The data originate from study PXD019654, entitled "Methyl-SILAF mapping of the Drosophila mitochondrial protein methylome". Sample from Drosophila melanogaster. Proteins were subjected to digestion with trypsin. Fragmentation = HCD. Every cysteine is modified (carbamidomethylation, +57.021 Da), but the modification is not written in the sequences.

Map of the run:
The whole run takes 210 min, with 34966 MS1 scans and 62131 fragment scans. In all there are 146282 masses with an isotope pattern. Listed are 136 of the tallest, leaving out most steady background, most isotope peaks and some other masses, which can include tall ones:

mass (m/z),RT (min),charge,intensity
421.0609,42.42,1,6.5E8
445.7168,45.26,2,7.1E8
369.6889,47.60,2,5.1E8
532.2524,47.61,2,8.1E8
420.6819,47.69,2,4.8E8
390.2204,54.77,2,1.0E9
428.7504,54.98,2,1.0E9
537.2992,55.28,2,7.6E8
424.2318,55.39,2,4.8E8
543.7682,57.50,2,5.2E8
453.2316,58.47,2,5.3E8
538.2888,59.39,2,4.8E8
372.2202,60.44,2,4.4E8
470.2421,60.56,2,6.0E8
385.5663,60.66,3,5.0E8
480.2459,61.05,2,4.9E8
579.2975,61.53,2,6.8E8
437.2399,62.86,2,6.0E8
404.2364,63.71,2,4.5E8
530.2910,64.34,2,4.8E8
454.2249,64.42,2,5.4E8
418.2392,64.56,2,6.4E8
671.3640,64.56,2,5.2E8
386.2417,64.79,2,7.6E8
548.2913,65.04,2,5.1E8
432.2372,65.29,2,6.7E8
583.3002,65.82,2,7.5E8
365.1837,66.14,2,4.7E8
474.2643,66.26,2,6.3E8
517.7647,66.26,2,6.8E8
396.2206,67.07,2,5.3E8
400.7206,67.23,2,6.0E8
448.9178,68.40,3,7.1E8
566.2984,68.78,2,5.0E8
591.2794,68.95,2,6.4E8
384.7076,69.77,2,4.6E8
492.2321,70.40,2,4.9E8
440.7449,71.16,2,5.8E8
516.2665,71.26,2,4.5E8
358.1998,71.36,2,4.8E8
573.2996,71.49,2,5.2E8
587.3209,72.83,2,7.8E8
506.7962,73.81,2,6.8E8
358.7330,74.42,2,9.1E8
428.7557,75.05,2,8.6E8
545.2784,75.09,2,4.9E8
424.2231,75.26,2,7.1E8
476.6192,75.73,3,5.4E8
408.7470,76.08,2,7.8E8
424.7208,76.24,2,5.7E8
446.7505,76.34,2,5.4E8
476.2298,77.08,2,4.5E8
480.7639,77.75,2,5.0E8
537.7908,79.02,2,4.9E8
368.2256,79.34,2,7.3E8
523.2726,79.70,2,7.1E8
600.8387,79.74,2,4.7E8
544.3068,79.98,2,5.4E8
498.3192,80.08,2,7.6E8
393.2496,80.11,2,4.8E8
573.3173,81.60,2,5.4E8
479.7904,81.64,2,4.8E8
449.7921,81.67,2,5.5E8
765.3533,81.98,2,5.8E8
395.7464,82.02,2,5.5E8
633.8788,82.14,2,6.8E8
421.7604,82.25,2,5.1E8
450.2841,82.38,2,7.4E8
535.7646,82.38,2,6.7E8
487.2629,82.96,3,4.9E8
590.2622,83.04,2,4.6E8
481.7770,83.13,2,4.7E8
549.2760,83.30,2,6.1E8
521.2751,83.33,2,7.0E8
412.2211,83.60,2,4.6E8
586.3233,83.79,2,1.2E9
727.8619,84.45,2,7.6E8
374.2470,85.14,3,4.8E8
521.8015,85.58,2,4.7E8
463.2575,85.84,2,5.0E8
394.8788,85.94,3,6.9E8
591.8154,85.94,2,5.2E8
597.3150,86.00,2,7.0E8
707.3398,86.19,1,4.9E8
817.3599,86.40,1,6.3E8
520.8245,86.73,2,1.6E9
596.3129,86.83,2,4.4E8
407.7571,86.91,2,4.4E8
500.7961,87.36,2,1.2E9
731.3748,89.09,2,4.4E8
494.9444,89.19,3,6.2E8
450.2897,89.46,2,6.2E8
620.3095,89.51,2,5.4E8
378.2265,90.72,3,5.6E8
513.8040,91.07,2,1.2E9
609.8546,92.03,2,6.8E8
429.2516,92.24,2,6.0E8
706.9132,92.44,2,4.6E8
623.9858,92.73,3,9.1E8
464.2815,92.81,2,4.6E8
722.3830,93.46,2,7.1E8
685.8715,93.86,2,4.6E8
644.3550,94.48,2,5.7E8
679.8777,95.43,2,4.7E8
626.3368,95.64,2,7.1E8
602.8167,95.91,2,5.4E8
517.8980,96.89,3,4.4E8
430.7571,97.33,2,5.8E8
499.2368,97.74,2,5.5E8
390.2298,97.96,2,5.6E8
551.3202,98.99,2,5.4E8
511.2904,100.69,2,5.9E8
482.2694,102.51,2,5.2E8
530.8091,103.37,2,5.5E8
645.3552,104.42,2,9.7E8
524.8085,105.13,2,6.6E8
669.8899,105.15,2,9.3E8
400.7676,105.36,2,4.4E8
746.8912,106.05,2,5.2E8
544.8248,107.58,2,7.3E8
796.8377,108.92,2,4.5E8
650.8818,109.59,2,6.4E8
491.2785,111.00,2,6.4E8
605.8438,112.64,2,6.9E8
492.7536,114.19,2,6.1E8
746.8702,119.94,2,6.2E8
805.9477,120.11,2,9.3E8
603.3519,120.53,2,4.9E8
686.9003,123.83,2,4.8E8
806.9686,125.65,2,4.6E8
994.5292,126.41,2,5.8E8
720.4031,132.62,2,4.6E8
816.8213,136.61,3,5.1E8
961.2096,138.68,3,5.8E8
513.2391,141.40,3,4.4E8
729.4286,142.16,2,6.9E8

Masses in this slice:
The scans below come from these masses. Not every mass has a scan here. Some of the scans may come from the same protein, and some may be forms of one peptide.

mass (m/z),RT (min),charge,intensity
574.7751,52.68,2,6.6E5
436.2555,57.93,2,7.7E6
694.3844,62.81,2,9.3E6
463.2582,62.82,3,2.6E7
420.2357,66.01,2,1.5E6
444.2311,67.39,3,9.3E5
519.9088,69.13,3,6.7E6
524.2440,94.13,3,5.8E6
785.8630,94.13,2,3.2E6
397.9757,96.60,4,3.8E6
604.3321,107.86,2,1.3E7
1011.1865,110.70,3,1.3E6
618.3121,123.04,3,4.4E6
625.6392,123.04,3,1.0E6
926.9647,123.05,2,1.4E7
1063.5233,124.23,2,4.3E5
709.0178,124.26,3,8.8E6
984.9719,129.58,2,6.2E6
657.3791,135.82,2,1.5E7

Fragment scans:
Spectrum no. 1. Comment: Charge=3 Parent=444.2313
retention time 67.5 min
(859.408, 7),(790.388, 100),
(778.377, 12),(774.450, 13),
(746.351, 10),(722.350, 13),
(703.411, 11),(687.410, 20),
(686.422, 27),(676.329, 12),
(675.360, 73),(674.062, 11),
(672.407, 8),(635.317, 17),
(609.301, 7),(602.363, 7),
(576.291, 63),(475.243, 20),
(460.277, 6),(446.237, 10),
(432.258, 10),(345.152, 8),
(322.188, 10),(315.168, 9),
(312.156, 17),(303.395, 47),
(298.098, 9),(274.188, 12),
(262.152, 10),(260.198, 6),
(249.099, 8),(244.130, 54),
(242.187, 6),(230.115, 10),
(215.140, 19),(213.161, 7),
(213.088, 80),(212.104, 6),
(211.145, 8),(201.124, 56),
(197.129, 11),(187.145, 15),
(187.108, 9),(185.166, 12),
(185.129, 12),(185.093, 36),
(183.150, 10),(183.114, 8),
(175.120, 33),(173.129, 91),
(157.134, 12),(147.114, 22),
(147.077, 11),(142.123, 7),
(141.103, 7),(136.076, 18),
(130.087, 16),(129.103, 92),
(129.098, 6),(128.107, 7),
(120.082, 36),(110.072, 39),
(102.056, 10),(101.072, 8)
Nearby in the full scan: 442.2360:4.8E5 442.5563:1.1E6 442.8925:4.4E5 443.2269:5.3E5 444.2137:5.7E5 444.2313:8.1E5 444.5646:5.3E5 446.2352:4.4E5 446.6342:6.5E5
Peptide call: ITTGVHSPSEFR (prob. 99%)
Protein: Neprilysin-2 (Nep2, A0A0B4K692)
Fragment assignments:
110.072	imm(H)
120.082	imm(F)
175.120	y(1)
215.140	b(2)
635.317	y(5)
187.145	a(2)
722.350	y(6)
197.129	b(2)-H2O
322.188	y(2)
102.056	imm(E)
859.408	y(7)
609.301	y(11)++
Probably mixed in: M[Oxidation]M[Oxidation]NDPLEHATGIEKR, 4+, precursor 444.21. Ions: y(3) 432.258, y(5) 602.363, y(6) 703.411, y(7) 774.450

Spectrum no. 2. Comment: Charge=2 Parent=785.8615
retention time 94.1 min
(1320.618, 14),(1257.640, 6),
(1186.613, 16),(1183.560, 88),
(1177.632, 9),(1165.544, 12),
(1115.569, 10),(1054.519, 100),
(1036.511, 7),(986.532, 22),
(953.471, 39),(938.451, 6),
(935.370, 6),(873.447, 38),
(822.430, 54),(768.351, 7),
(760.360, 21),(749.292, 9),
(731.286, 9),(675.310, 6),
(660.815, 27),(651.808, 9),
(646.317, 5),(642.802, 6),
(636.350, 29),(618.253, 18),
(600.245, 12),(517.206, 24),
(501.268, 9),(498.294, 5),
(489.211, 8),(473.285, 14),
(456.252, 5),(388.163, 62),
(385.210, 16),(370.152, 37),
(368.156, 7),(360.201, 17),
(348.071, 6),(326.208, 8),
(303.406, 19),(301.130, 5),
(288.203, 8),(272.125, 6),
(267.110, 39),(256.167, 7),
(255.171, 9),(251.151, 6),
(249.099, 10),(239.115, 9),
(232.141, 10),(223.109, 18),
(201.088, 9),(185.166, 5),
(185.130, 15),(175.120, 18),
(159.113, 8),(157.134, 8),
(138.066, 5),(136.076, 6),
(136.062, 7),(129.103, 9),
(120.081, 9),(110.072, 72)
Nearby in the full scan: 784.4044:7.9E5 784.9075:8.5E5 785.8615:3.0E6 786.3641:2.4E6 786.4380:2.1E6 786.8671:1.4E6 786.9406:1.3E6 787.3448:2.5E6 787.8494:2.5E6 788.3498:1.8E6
Peptide call: SYHETMWYIQGR (prob. 99%)
Protein: LD44914p (Dmel\CG1635, Q95TK5)
Fragment assignments:
1054.519	y(8)
1183.560	y(9)
110.072	imm(H)
388.163	b(3)
822.430	y(6)
267.110	HE internal
953.471	y(7)
370.152	b(3)-H2O
636.350	y(5)
660.815	y(10)++
517.206	b(4)
223.109	a(2)
618.253	b(5)
175.120	y(1)
360.201	y(3)
1320.618	y(10)
473.285	y(4)
600.245	b(5)-H2O
1165.544	y(9)-H2O
249.099	HE-H2O internal
232.141	y(2)
239.115	HE-CO internal
749.292	b(6)
731.286	b(6)-H2O
651.808	y(10)-H2O++
489.211	a(4)
1036.511	y(8)-H2O
368.156	HET internal
935.370	b(7)
136.076	imm(Y)
301.130	YH internal

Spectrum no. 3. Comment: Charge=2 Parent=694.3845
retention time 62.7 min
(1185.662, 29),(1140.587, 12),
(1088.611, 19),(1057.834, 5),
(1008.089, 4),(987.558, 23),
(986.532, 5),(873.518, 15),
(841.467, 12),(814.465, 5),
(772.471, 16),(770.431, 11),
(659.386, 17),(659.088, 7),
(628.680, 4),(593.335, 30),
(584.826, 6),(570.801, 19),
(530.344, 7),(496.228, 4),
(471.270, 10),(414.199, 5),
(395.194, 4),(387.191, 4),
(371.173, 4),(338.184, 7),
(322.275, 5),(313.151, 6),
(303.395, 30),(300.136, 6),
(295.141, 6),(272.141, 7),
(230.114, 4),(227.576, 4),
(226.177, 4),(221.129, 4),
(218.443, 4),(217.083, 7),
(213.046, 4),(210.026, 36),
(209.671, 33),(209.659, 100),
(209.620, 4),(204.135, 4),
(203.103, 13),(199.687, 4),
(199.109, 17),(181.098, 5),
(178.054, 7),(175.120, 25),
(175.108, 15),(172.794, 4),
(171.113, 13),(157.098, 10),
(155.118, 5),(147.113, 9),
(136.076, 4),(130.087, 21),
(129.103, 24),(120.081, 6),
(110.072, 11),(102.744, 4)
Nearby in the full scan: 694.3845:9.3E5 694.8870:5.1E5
Peptide call: TTPTNTLELNKR (prob. 99%)
Protein: LD44914p (Dmel\CG1635, Q95TK5)
Fragment assignments:
593.335	y(10)++
1185.662	y(10)
175.120	y(1)
987.558	y(8)
1088.611	y(9)
659.386	y(5)
772.471	y(6)
175.108	a(2)
873.518	y(7)
203.103	b(2)
530.344	y(4)
313.151	PTN internal
295.141	PTN-H2O internal
584.826	y(10)-NH3++
414.199	TPTN internal

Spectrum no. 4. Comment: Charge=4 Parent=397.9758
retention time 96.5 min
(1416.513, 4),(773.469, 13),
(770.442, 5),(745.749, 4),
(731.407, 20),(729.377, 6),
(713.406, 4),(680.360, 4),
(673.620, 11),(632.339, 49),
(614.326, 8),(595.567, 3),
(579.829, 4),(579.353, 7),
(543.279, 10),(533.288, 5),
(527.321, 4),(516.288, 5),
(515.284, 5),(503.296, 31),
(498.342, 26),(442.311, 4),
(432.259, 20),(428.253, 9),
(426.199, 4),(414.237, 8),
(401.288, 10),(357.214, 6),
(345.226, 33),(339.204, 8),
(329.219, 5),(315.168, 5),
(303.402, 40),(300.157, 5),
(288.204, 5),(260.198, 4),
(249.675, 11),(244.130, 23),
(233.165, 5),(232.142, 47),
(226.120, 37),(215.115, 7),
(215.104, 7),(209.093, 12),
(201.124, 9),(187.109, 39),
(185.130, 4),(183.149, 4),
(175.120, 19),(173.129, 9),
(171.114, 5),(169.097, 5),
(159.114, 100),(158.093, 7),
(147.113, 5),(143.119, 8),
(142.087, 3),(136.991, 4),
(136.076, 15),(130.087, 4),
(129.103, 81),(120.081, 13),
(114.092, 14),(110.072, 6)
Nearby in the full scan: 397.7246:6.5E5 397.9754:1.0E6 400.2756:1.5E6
Peptide call: unidentified

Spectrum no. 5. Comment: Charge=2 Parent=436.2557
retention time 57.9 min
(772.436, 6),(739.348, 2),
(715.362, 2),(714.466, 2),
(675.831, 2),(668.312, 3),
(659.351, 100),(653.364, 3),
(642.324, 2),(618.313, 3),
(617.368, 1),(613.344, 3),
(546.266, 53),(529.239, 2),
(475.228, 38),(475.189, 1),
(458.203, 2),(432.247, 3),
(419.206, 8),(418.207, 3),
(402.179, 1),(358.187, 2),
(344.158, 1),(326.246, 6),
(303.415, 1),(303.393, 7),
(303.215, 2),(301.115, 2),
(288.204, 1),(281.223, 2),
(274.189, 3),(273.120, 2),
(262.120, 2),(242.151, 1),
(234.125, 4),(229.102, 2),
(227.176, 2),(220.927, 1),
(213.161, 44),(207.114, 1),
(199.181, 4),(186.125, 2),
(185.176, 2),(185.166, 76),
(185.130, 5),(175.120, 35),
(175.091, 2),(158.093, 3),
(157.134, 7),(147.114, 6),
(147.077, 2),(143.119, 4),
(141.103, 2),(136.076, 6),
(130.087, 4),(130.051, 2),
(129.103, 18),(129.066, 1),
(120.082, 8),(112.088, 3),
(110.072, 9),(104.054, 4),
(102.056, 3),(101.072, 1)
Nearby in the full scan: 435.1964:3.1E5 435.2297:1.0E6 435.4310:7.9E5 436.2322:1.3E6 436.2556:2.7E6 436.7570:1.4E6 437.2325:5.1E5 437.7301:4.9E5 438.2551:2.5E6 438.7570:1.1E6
Peptide call: VILAGGADR (prob. 99%)
Protein: LD44914p (Dmel\CG1635, Q95TK5)
Fragment assignments:
659.351	y(7)
185.166	a(2)
546.266	y(6)
213.161	b(2)
475.228	y(5)
175.120	y(1)
157.134	LA-CO internal
772.436	y(8)
326.246	b(3)
185.130	LA internal
199.181	IL-CO internal
158.093	y(1)-NH3
418.207	y(4)
112.088	imm(R-NH3)
273.120	y(2)-NH3
642.324	y(7)-NH3
227.176	IL internal
301.115	GGAD internal
458.203	y(5)-NH3
529.239	y(6)-NH3
344.158	y(3)-NH3
101.072	AG-CO internal
242.151	LAG internal
129.066	AG internal

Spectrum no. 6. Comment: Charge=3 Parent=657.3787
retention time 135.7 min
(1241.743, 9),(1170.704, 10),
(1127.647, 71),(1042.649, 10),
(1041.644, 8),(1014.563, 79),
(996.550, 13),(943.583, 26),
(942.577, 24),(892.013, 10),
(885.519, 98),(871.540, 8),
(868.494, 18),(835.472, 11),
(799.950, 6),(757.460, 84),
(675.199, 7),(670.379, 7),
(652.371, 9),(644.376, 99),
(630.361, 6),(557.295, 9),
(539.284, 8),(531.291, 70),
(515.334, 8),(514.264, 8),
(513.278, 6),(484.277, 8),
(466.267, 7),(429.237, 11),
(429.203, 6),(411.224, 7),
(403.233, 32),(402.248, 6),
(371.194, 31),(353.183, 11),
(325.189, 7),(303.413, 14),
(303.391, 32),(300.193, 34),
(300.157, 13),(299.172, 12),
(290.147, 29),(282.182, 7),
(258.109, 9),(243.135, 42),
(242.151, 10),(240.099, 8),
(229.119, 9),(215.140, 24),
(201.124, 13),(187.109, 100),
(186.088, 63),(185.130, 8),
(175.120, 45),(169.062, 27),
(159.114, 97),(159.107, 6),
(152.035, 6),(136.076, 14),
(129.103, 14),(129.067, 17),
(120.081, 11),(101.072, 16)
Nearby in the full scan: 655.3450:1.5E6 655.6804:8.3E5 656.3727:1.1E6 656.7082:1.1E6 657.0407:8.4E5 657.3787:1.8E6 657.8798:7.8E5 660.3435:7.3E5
Peptide call: EQLLKYQPKLEDLPPR selected as M+3 (prob. 55%); else something unlisted (prob. 45%)
Protein: LD44914p (Dmel\CG1635, Q95TK5), if the peptide is right
Fragment assignments:
175.120	y(1)
371.194	b(3)
101.072	imm(Q)
136.076	imm(Y)
299.172	y(5)++
353.183	b(3)-H2O
258.109	b(2)
484.277	b(4)
240.099	b(2)-H2O
466.267	b(4)-H2O
799.950	b(13)++

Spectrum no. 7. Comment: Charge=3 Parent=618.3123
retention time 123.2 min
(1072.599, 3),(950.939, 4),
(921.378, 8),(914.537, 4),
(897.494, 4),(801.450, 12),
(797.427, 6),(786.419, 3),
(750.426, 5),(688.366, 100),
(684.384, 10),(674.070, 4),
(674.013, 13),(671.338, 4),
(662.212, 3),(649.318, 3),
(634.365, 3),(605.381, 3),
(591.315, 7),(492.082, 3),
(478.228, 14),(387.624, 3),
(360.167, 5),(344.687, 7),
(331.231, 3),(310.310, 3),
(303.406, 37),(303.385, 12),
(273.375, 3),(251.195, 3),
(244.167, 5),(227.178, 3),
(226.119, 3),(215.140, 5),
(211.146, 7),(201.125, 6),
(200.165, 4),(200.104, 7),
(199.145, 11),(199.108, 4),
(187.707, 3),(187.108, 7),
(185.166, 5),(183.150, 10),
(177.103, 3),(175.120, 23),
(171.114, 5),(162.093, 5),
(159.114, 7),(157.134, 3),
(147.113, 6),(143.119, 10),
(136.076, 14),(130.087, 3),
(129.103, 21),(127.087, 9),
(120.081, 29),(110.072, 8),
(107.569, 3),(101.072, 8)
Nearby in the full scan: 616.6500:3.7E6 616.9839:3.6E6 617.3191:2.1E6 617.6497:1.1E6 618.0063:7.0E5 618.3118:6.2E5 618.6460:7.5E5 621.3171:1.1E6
Peptide call: AMQDSFTSAIIPLSTDR (prob. 90%)
Protein: LD44914p (Dmel\CG1635, Q95TK5)
Fragment assignments:
688.366	y(6)
120.081	imm(F)
175.120	y(1)
478.228	y(4)
801.450	y(7)
183.150	IP-CO internal
921.378	b(9)-H2O
101.072	imm(Q)
591.315	y(5)
344.687	y(6)++
211.146	IP internal
201.125	LS internal
914.537	y(8)
671.338	y(6)-NH3
1072.599	y(10)
227.178	II internal

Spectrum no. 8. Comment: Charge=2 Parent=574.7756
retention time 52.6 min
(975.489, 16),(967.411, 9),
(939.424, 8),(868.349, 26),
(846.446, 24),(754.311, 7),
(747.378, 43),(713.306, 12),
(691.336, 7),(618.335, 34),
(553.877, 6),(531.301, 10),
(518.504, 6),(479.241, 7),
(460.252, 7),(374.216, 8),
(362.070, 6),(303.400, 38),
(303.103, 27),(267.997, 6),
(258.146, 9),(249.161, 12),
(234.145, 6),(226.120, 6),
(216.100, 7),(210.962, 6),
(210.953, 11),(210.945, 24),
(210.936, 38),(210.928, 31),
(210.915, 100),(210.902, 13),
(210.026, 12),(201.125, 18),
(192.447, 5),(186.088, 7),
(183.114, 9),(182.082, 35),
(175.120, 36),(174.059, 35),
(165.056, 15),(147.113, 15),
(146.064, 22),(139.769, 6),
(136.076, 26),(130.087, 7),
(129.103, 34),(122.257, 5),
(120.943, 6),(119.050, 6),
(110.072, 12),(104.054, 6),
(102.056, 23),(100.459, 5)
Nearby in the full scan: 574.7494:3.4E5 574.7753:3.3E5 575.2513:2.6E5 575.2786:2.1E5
Peptide call: [Acetyl]-MEVESNNKR (prob. 99%)
Protein: Programmed cell death protein 4 (Pdcd4, Q9VY91)
Fragment assignments:
747.378	y(6)
175.120	y(1)
174.059	b(1)
618.335	y(5)
303.103	b(2)
846.446	y(7)
102.056	imm(E)
146.064	a(1)
975.489	y(8)
531.301	y(4)
479.241	y(8)-H2O++
104.054	imm(M)

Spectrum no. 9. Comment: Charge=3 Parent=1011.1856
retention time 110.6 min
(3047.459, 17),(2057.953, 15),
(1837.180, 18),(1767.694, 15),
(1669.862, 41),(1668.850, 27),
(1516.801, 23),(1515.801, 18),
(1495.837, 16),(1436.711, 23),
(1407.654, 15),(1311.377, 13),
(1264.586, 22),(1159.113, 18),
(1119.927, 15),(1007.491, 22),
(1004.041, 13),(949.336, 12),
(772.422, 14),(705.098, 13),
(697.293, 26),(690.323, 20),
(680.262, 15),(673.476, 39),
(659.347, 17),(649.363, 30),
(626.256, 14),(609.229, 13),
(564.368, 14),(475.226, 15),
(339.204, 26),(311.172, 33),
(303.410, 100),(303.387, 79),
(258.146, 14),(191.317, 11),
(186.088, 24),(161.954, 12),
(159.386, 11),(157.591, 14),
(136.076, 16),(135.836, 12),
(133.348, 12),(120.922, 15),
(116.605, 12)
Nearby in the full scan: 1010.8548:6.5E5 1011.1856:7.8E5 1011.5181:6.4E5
Peptide call: NANNTGAAPVNPLQPANEEEKVILAGGADR selected as M+1 (prob. 55%); else something unlisted (prob. 45%)
Protein: LD44914p (Dmel\CG1635, Q95TK5), if the peptide is right
Fragment assignments:
1669.862	y(16) M+1
1668.850	y(16)
697.293	b(8)-NH3
186.088	b(2)
1159.113	y(22)++
659.347	y(7)
475.226	y(5)
772.422	y(8)
626.256	b(7)-NH3
1004.041	y(19)++

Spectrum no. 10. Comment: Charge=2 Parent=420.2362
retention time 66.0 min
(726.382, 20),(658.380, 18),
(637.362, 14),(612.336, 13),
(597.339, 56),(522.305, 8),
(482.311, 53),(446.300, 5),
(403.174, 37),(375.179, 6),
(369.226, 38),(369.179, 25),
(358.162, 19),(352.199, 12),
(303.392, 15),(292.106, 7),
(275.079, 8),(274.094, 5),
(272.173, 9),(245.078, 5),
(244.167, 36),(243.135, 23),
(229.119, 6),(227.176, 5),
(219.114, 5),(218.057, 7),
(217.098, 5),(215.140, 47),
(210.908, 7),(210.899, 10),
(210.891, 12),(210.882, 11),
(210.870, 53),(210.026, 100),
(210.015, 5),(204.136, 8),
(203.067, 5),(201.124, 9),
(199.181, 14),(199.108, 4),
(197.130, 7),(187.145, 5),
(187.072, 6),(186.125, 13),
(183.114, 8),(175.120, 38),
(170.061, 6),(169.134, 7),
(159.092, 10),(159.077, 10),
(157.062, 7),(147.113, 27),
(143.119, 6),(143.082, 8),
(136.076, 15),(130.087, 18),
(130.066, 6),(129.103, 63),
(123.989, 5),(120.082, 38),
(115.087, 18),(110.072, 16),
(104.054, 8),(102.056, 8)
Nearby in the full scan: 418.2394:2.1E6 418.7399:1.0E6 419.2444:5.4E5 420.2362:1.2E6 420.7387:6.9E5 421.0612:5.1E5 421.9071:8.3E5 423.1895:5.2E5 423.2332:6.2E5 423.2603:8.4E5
Peptide call: LEDLPPR (prob. 99%)
Protein: LD44914p (Dmel\CG1635, Q95TK5)
Fragment assignments:
597.339	y(5)
482.311	y(4)
215.140	a(2)
369.226	y(3)
175.120	y(1)
243.135	b(2)
726.382	y(6)
358.162	b(3)
352.199	y(3)-NH3
272.173	y(2)
102.056	imm(E)

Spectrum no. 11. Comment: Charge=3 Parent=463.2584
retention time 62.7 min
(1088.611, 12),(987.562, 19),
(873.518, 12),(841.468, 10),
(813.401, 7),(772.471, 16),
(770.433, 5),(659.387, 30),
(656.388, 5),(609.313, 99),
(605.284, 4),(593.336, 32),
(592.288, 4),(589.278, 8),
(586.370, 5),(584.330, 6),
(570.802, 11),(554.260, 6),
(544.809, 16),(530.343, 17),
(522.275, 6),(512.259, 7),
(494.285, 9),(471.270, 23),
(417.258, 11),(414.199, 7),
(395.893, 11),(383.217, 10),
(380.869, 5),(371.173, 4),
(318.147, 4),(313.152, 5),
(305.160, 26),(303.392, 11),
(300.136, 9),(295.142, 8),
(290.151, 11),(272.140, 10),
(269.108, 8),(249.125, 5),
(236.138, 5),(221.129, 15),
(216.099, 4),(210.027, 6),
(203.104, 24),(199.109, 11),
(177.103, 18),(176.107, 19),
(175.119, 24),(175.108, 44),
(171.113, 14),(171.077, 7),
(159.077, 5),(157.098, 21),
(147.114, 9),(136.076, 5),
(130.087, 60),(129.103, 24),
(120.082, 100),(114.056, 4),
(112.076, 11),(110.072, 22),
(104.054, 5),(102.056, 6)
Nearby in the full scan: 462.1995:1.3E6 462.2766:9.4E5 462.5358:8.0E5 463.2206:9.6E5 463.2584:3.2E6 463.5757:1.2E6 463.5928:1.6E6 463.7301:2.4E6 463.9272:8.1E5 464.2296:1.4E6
Same neutral mass as scan 3, at another charge and at about the same time. Shared peaks include scan 3's y(1), y(4), y(5), y(6), y(7), y(8), y(9) and y(10)++.
Peptide call: TTPTNTLELNKR (prob. 99%)
Protein: LD44914p (Dmel\CG1635, Q95TK5)
Fragment assignments:
175.108	a(2)
593.336	y(10)++
659.387	y(5)
203.104	b(2)
175.119	y(1)
987.562	y(8)
530.343	y(4)
544.809	y(9)++
772.471	y(6)
1088.611	y(9)
873.518	y(7)
395.893	y(10)+++
417.258	y(3)
494.285	y(8)++
295.142	PTN-H2O internal
414.199	TPTN internal
102.056	imm(E)
584.330	y(10)-H2O++
313.152	PTN internal

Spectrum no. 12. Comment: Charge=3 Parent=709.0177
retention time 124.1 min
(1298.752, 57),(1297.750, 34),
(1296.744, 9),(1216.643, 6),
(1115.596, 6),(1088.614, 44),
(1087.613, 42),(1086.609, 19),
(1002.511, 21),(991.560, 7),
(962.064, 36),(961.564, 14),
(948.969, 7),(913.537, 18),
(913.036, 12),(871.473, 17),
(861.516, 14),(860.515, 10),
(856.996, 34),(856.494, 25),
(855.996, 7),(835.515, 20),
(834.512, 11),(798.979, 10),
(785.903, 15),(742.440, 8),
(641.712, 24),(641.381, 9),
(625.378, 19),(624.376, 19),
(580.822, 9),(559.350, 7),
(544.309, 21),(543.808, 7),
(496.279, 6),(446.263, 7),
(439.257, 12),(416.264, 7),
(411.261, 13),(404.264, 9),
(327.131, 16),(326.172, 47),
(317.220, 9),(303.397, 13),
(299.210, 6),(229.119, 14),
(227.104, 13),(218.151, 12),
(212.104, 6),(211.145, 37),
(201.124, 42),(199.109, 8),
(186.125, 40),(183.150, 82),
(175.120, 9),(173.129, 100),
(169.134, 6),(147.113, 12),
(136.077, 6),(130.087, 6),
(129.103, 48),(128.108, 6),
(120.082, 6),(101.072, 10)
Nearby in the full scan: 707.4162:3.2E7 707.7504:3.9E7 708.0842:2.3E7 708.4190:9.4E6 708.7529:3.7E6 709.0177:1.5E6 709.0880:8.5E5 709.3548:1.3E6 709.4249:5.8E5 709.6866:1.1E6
Peptide call: VEPNDPEQTIMYELYKR (prob. 99%)
Protein: LD44914p (Dmel\CG1635, Q95TK5)
Fragment assignments:
326.172	b(3)
201.124	a(2)
1002.511	y(7)
871.473	y(6)
785.903	y(12)++
229.119	b(2)
101.072	imm(Q)
175.120	y(1)
948.969	y(15)++
1115.596	y(8)
1216.643	y(9)
136.077	imm(Y)

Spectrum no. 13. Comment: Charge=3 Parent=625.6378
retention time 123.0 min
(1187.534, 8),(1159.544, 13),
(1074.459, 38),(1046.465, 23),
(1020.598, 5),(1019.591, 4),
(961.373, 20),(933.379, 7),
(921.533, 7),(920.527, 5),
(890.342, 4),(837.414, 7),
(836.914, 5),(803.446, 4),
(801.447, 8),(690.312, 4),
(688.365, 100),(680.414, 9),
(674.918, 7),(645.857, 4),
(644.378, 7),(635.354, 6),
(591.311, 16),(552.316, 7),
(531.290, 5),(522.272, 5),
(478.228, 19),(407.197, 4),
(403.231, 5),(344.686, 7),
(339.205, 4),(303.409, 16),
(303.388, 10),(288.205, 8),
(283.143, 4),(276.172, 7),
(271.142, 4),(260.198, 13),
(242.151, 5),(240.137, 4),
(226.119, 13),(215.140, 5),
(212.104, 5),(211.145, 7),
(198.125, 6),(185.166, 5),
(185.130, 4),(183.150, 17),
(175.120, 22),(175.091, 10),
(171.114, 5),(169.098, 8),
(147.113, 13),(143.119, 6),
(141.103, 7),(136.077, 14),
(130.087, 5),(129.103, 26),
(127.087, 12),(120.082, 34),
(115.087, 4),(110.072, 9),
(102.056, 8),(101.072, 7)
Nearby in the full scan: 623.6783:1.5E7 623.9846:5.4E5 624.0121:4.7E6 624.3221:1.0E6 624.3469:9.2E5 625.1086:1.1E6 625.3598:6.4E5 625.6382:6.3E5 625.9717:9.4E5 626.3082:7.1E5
Compared with scan 7, the neutral mass is about 21.98 Da heavier. Shared peaks include that scan's y(1), y(4), y(5), y(6), y(6)++ and y(7).
Peptide call: AMQDSFTSAIIPLSTDR and a sodium ion in place of a proton (+21.982 Da), position not fixed by the fragments (prob. 90%)
Protein: LD44914p (Dmel\CG1635, Q95TK5)
Fragment assignments:
688.365	y(6)
1074.459	b(10)
120.082	imm(F)
1046.465	a(10)
175.120	y(1)
961.373	b(9)
478.228	y(4)
183.150	IP-CO internal
591.311	y(5)
1159.544	a(11)
175.091	a(2)
801.447	y(7)
1187.534	b(11)
211.145	IP internal
837.414	y(15)++ M+1
933.379	a(9)
101.072	imm(Q)
344.686	y(6)++
836.914	y(15)++
890.342	b(8)
407.197	FTSA internal
185.130	AI internal

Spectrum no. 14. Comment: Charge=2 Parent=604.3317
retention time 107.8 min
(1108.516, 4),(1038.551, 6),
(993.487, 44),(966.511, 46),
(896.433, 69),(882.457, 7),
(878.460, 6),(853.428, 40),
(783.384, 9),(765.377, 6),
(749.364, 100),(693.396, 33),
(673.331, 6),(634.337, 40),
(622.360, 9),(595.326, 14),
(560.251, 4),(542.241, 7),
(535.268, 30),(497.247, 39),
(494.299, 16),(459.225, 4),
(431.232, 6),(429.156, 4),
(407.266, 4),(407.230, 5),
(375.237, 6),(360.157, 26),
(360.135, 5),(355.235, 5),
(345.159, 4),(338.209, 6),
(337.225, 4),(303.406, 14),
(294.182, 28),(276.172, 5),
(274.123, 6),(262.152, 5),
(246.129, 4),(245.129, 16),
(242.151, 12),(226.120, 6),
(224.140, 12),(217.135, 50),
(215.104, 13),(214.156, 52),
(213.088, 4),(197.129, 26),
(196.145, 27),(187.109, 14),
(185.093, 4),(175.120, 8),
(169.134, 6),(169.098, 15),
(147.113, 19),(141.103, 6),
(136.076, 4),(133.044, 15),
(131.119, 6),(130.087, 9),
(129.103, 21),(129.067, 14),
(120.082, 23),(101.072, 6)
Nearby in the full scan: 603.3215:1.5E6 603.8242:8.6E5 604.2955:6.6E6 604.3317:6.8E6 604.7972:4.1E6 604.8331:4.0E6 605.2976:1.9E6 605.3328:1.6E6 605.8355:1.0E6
Peptide call: QILCAQSIFK (prob. 99%)
Protein: LD44914p (Dmel\CG1635, Q95TK5)
Fragment assignments:
214.156	a(2)
966.511	y(8)
853.428	y(7)
693.396	y(6)
294.182	y(2)
120.082	imm(F)
129.103	y(1)-H2O
147.113	y(1)
494.299	y(4)
133.044	imm(C(cam))
595.326	precursor-H2O++
242.151	b(2)
224.140	b(2)-H2O
783.384	b(7)-H2O
130.087	y(1)-NH3
622.360	y(5)
101.072	a(1)
338.209	b(3)-NH3
360.135	CAQ internal
355.235	b(3)
276.172	y(2)-H2O
407.266	y(3)
337.225	b(3)-H2O
345.159	LCA internal
Probably mixed in: VDPFDVCLSR, 2+, precursor 604.30. Ions: y(1) 175.120, b(2) 215.104, y(2) 262.152, y(3) 375.237, b(4) 459.225, y(4) 535.268, y(5) 634.337, y(6) 749.364, y(7) 896.433, y(8) 993.487, y(9) 1108.516

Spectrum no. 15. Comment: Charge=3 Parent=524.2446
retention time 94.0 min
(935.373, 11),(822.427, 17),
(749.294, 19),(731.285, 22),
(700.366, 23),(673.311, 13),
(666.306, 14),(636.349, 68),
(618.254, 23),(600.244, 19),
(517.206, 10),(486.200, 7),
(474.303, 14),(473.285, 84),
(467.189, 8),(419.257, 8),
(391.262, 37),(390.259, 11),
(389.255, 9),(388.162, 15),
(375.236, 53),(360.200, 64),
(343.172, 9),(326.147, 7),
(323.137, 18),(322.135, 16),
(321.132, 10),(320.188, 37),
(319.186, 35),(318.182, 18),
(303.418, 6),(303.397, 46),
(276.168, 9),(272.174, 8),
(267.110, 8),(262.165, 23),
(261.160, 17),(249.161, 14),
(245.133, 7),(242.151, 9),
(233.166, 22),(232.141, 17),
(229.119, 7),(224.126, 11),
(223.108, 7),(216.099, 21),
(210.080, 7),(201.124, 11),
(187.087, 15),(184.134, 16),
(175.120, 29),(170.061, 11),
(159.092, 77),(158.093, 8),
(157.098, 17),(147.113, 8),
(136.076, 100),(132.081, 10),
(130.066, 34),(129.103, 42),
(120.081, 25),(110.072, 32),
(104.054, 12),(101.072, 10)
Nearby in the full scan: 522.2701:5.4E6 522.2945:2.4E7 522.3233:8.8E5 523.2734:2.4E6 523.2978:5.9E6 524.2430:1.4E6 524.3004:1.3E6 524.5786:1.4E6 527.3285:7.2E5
Same neutral mass as scan 2, at another charge and at about the same time. The peaks in common include scan 2's b(6), b(7), y(1), y(2), y(3), y(4), y(5) and y(6).
Peptide call: SYHETMWYIQGR (prob. 99%)
Protein: LD44914p (Dmel\CG1635, Q95TK5)
Fragment assignments:
136.076	imm(Y)
473.285	y(4)
159.092	imm(W)
636.349	y(5)
360.200	y(3)
110.072	imm(H)
175.120	y(1)
618.254	b(5)
731.285	b(6)-H2O
600.244	b(5)-H2O
749.294	b(6)
822.427	y(6)
232.141	y(2)
388.162	b(3)
104.054	imm(M)
935.373	b(7)
101.072	imm(Q)
517.206	b(4)
242.151	IQ internal
343.172	y(3)-NH3
158.093	y(1)-NH3
267.110	HE internal
223.108	a(2)

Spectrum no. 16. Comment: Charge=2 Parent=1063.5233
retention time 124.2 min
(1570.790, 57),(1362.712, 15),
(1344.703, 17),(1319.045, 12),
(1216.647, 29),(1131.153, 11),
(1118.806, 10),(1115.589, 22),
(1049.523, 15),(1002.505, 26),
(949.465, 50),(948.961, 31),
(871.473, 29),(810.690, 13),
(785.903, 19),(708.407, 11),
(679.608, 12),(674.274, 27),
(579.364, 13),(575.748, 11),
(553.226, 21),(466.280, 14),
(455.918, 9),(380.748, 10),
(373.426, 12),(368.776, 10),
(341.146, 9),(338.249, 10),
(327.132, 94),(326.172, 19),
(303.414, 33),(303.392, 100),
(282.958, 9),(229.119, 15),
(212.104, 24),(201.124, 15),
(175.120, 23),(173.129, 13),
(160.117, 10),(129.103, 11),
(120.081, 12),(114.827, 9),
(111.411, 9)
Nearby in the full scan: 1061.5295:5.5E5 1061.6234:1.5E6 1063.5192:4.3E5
Peptide call: VEPNDPEQTIMYELYKR selected as M+1 (prob. 98%)
Protein: LD44914p (Dmel\CG1635, Q95TK5)
Fragment assignments:
327.132	PND internal
1570.790	y(12)
949.465	y(15)++ M+1
948.961	y(15)++
871.473	y(6)
1216.647	y(9)
1002.505	y(7)
175.120	y(1)
1115.589	y(8)
553.226	PNDPE internal
785.903	y(12)++
326.172	b(3)
1344.703	y(10)
201.124	a(2)
229.119	b(2)
466.280	y(3)
579.364	y(4)
708.407	y(5)
341.146	EPN internal

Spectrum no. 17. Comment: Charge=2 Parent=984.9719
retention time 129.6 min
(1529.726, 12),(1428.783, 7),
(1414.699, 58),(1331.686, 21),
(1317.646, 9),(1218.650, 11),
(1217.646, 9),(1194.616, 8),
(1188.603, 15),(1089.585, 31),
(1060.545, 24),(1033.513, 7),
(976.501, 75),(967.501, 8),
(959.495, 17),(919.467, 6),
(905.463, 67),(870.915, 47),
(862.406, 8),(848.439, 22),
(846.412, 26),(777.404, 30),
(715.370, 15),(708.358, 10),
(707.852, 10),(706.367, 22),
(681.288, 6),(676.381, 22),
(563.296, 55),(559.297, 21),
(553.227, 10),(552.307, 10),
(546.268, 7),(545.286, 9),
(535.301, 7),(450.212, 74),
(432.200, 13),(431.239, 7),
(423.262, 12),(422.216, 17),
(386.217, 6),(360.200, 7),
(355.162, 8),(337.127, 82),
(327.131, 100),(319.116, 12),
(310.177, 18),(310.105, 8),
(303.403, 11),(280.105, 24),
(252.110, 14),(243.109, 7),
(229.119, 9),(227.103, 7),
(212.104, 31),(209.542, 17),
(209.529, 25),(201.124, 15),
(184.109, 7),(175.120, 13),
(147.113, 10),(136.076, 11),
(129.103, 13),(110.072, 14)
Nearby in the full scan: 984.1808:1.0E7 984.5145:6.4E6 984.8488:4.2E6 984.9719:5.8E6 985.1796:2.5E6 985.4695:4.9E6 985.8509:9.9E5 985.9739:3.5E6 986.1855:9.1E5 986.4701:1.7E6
Against scan 12, this peptide measures about 156.10 Da lighter. Shared peaks include scan 12's b(2). Moved by the same mass, divided by the ion's charge: scan 12's y(6) to 715.370 (y(5) here), y(7) to 846.412 (y(6) here), y(8) to 959.495 (y(7) here), y(9) to 1060.545 (y(8) here), y(12)++ to 707.852 (y(11)++ here).
Peptide call: VEPNDPEQTIMYELYK (prob. 99%)
Protein: LD44914p (Dmel\CG1635, Q95TK5)
Fragment assignments:
327.131	PND internal
1414.699	y(11)
870.915	y(14)++
846.412	y(6)
1060.545	y(8)
310.177	y(2)
959.495	y(7)
201.124	a(2)
1188.603	y(9)
715.370	y(5)
129.103	y(1)-H2O
1529.726	y(12)
423.262	y(3)
136.076	imm(Y)
708.358	y(11)++ M+1
553.227	PNDPE internal
147.113	y(1)
552.307	y(4)
707.852	y(11)++
229.119	b(2)
1317.646	y(10)
355.162	PEQ internal
862.406	y(14)-NH3++
681.288	PNDPEQ internal

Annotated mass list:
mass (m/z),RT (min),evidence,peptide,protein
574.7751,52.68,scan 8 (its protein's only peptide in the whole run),[Acetyl]-MEVESNNKR,Pdcd4 (rests on one peptide)
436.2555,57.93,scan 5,VILAGGADR,LD44914p (Q95TK5)
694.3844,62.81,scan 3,TTPTNTLELNKR,LD44914p (Q95TK5)
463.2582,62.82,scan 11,TTPTNTLELNKR,LD44914p (Q95TK5)
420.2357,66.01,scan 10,LEDLPPR,LD44914p (Q95TK5)
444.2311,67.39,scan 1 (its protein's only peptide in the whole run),ITTGVHSPSEFR,Nep2 (rests on one peptide)
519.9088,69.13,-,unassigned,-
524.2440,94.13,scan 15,SYHETMWYIQGR,LD44914p (Q95TK5)
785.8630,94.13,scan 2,SYHETMWYIQGR,LD44914p (Q95TK5)
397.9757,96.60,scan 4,unassigned,-
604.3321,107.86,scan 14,QILCAQSIFK,LD44914p (Q95TK5)
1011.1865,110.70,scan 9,NANNTGAAPVNPLQPANEEEKVILAGGADR selected as M+1 (uncertain),"LD44914p (Q95TK5), if the peptide is right"
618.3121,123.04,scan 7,AMQDSFTSAIIPLSTDR,LD44914p (Q95TK5)
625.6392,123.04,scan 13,"AMQDSFTSAIIPLSTDR plus a sodium ion in place of a proton (+21.982 Da), site not determined",LD44914p (Q95TK5)
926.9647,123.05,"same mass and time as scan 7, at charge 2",AMQDSFTSAIIPLSTDR,LD44914p (Q95TK5)
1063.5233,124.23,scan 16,VEPNDPEQTIMYELYKR selected as M+1,LD44914p (Q95TK5)
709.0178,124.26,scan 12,VEPNDPEQTIMYELYKR,LD44914p (Q95TK5)
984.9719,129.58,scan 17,VEPNDPEQTIMYELYK,LD44914p (Q95TK5)
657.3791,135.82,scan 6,EQLLKYQPKLEDLPPR selected as M+3 (uncertain),"LD44914p (Q95TK5), if the peptide is right"

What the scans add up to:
- Scans 2, 3, 5, 7, 10, 11, 12, 13, 14, 15, 16 and 17: 8 peptides of LD44914p (Dmel\CG1635, Q95TK5). These scans cover residues 91-114, 247-255, 260-298 and 427-438 of its 448 residues. Scans 6 and 9 may belong here too.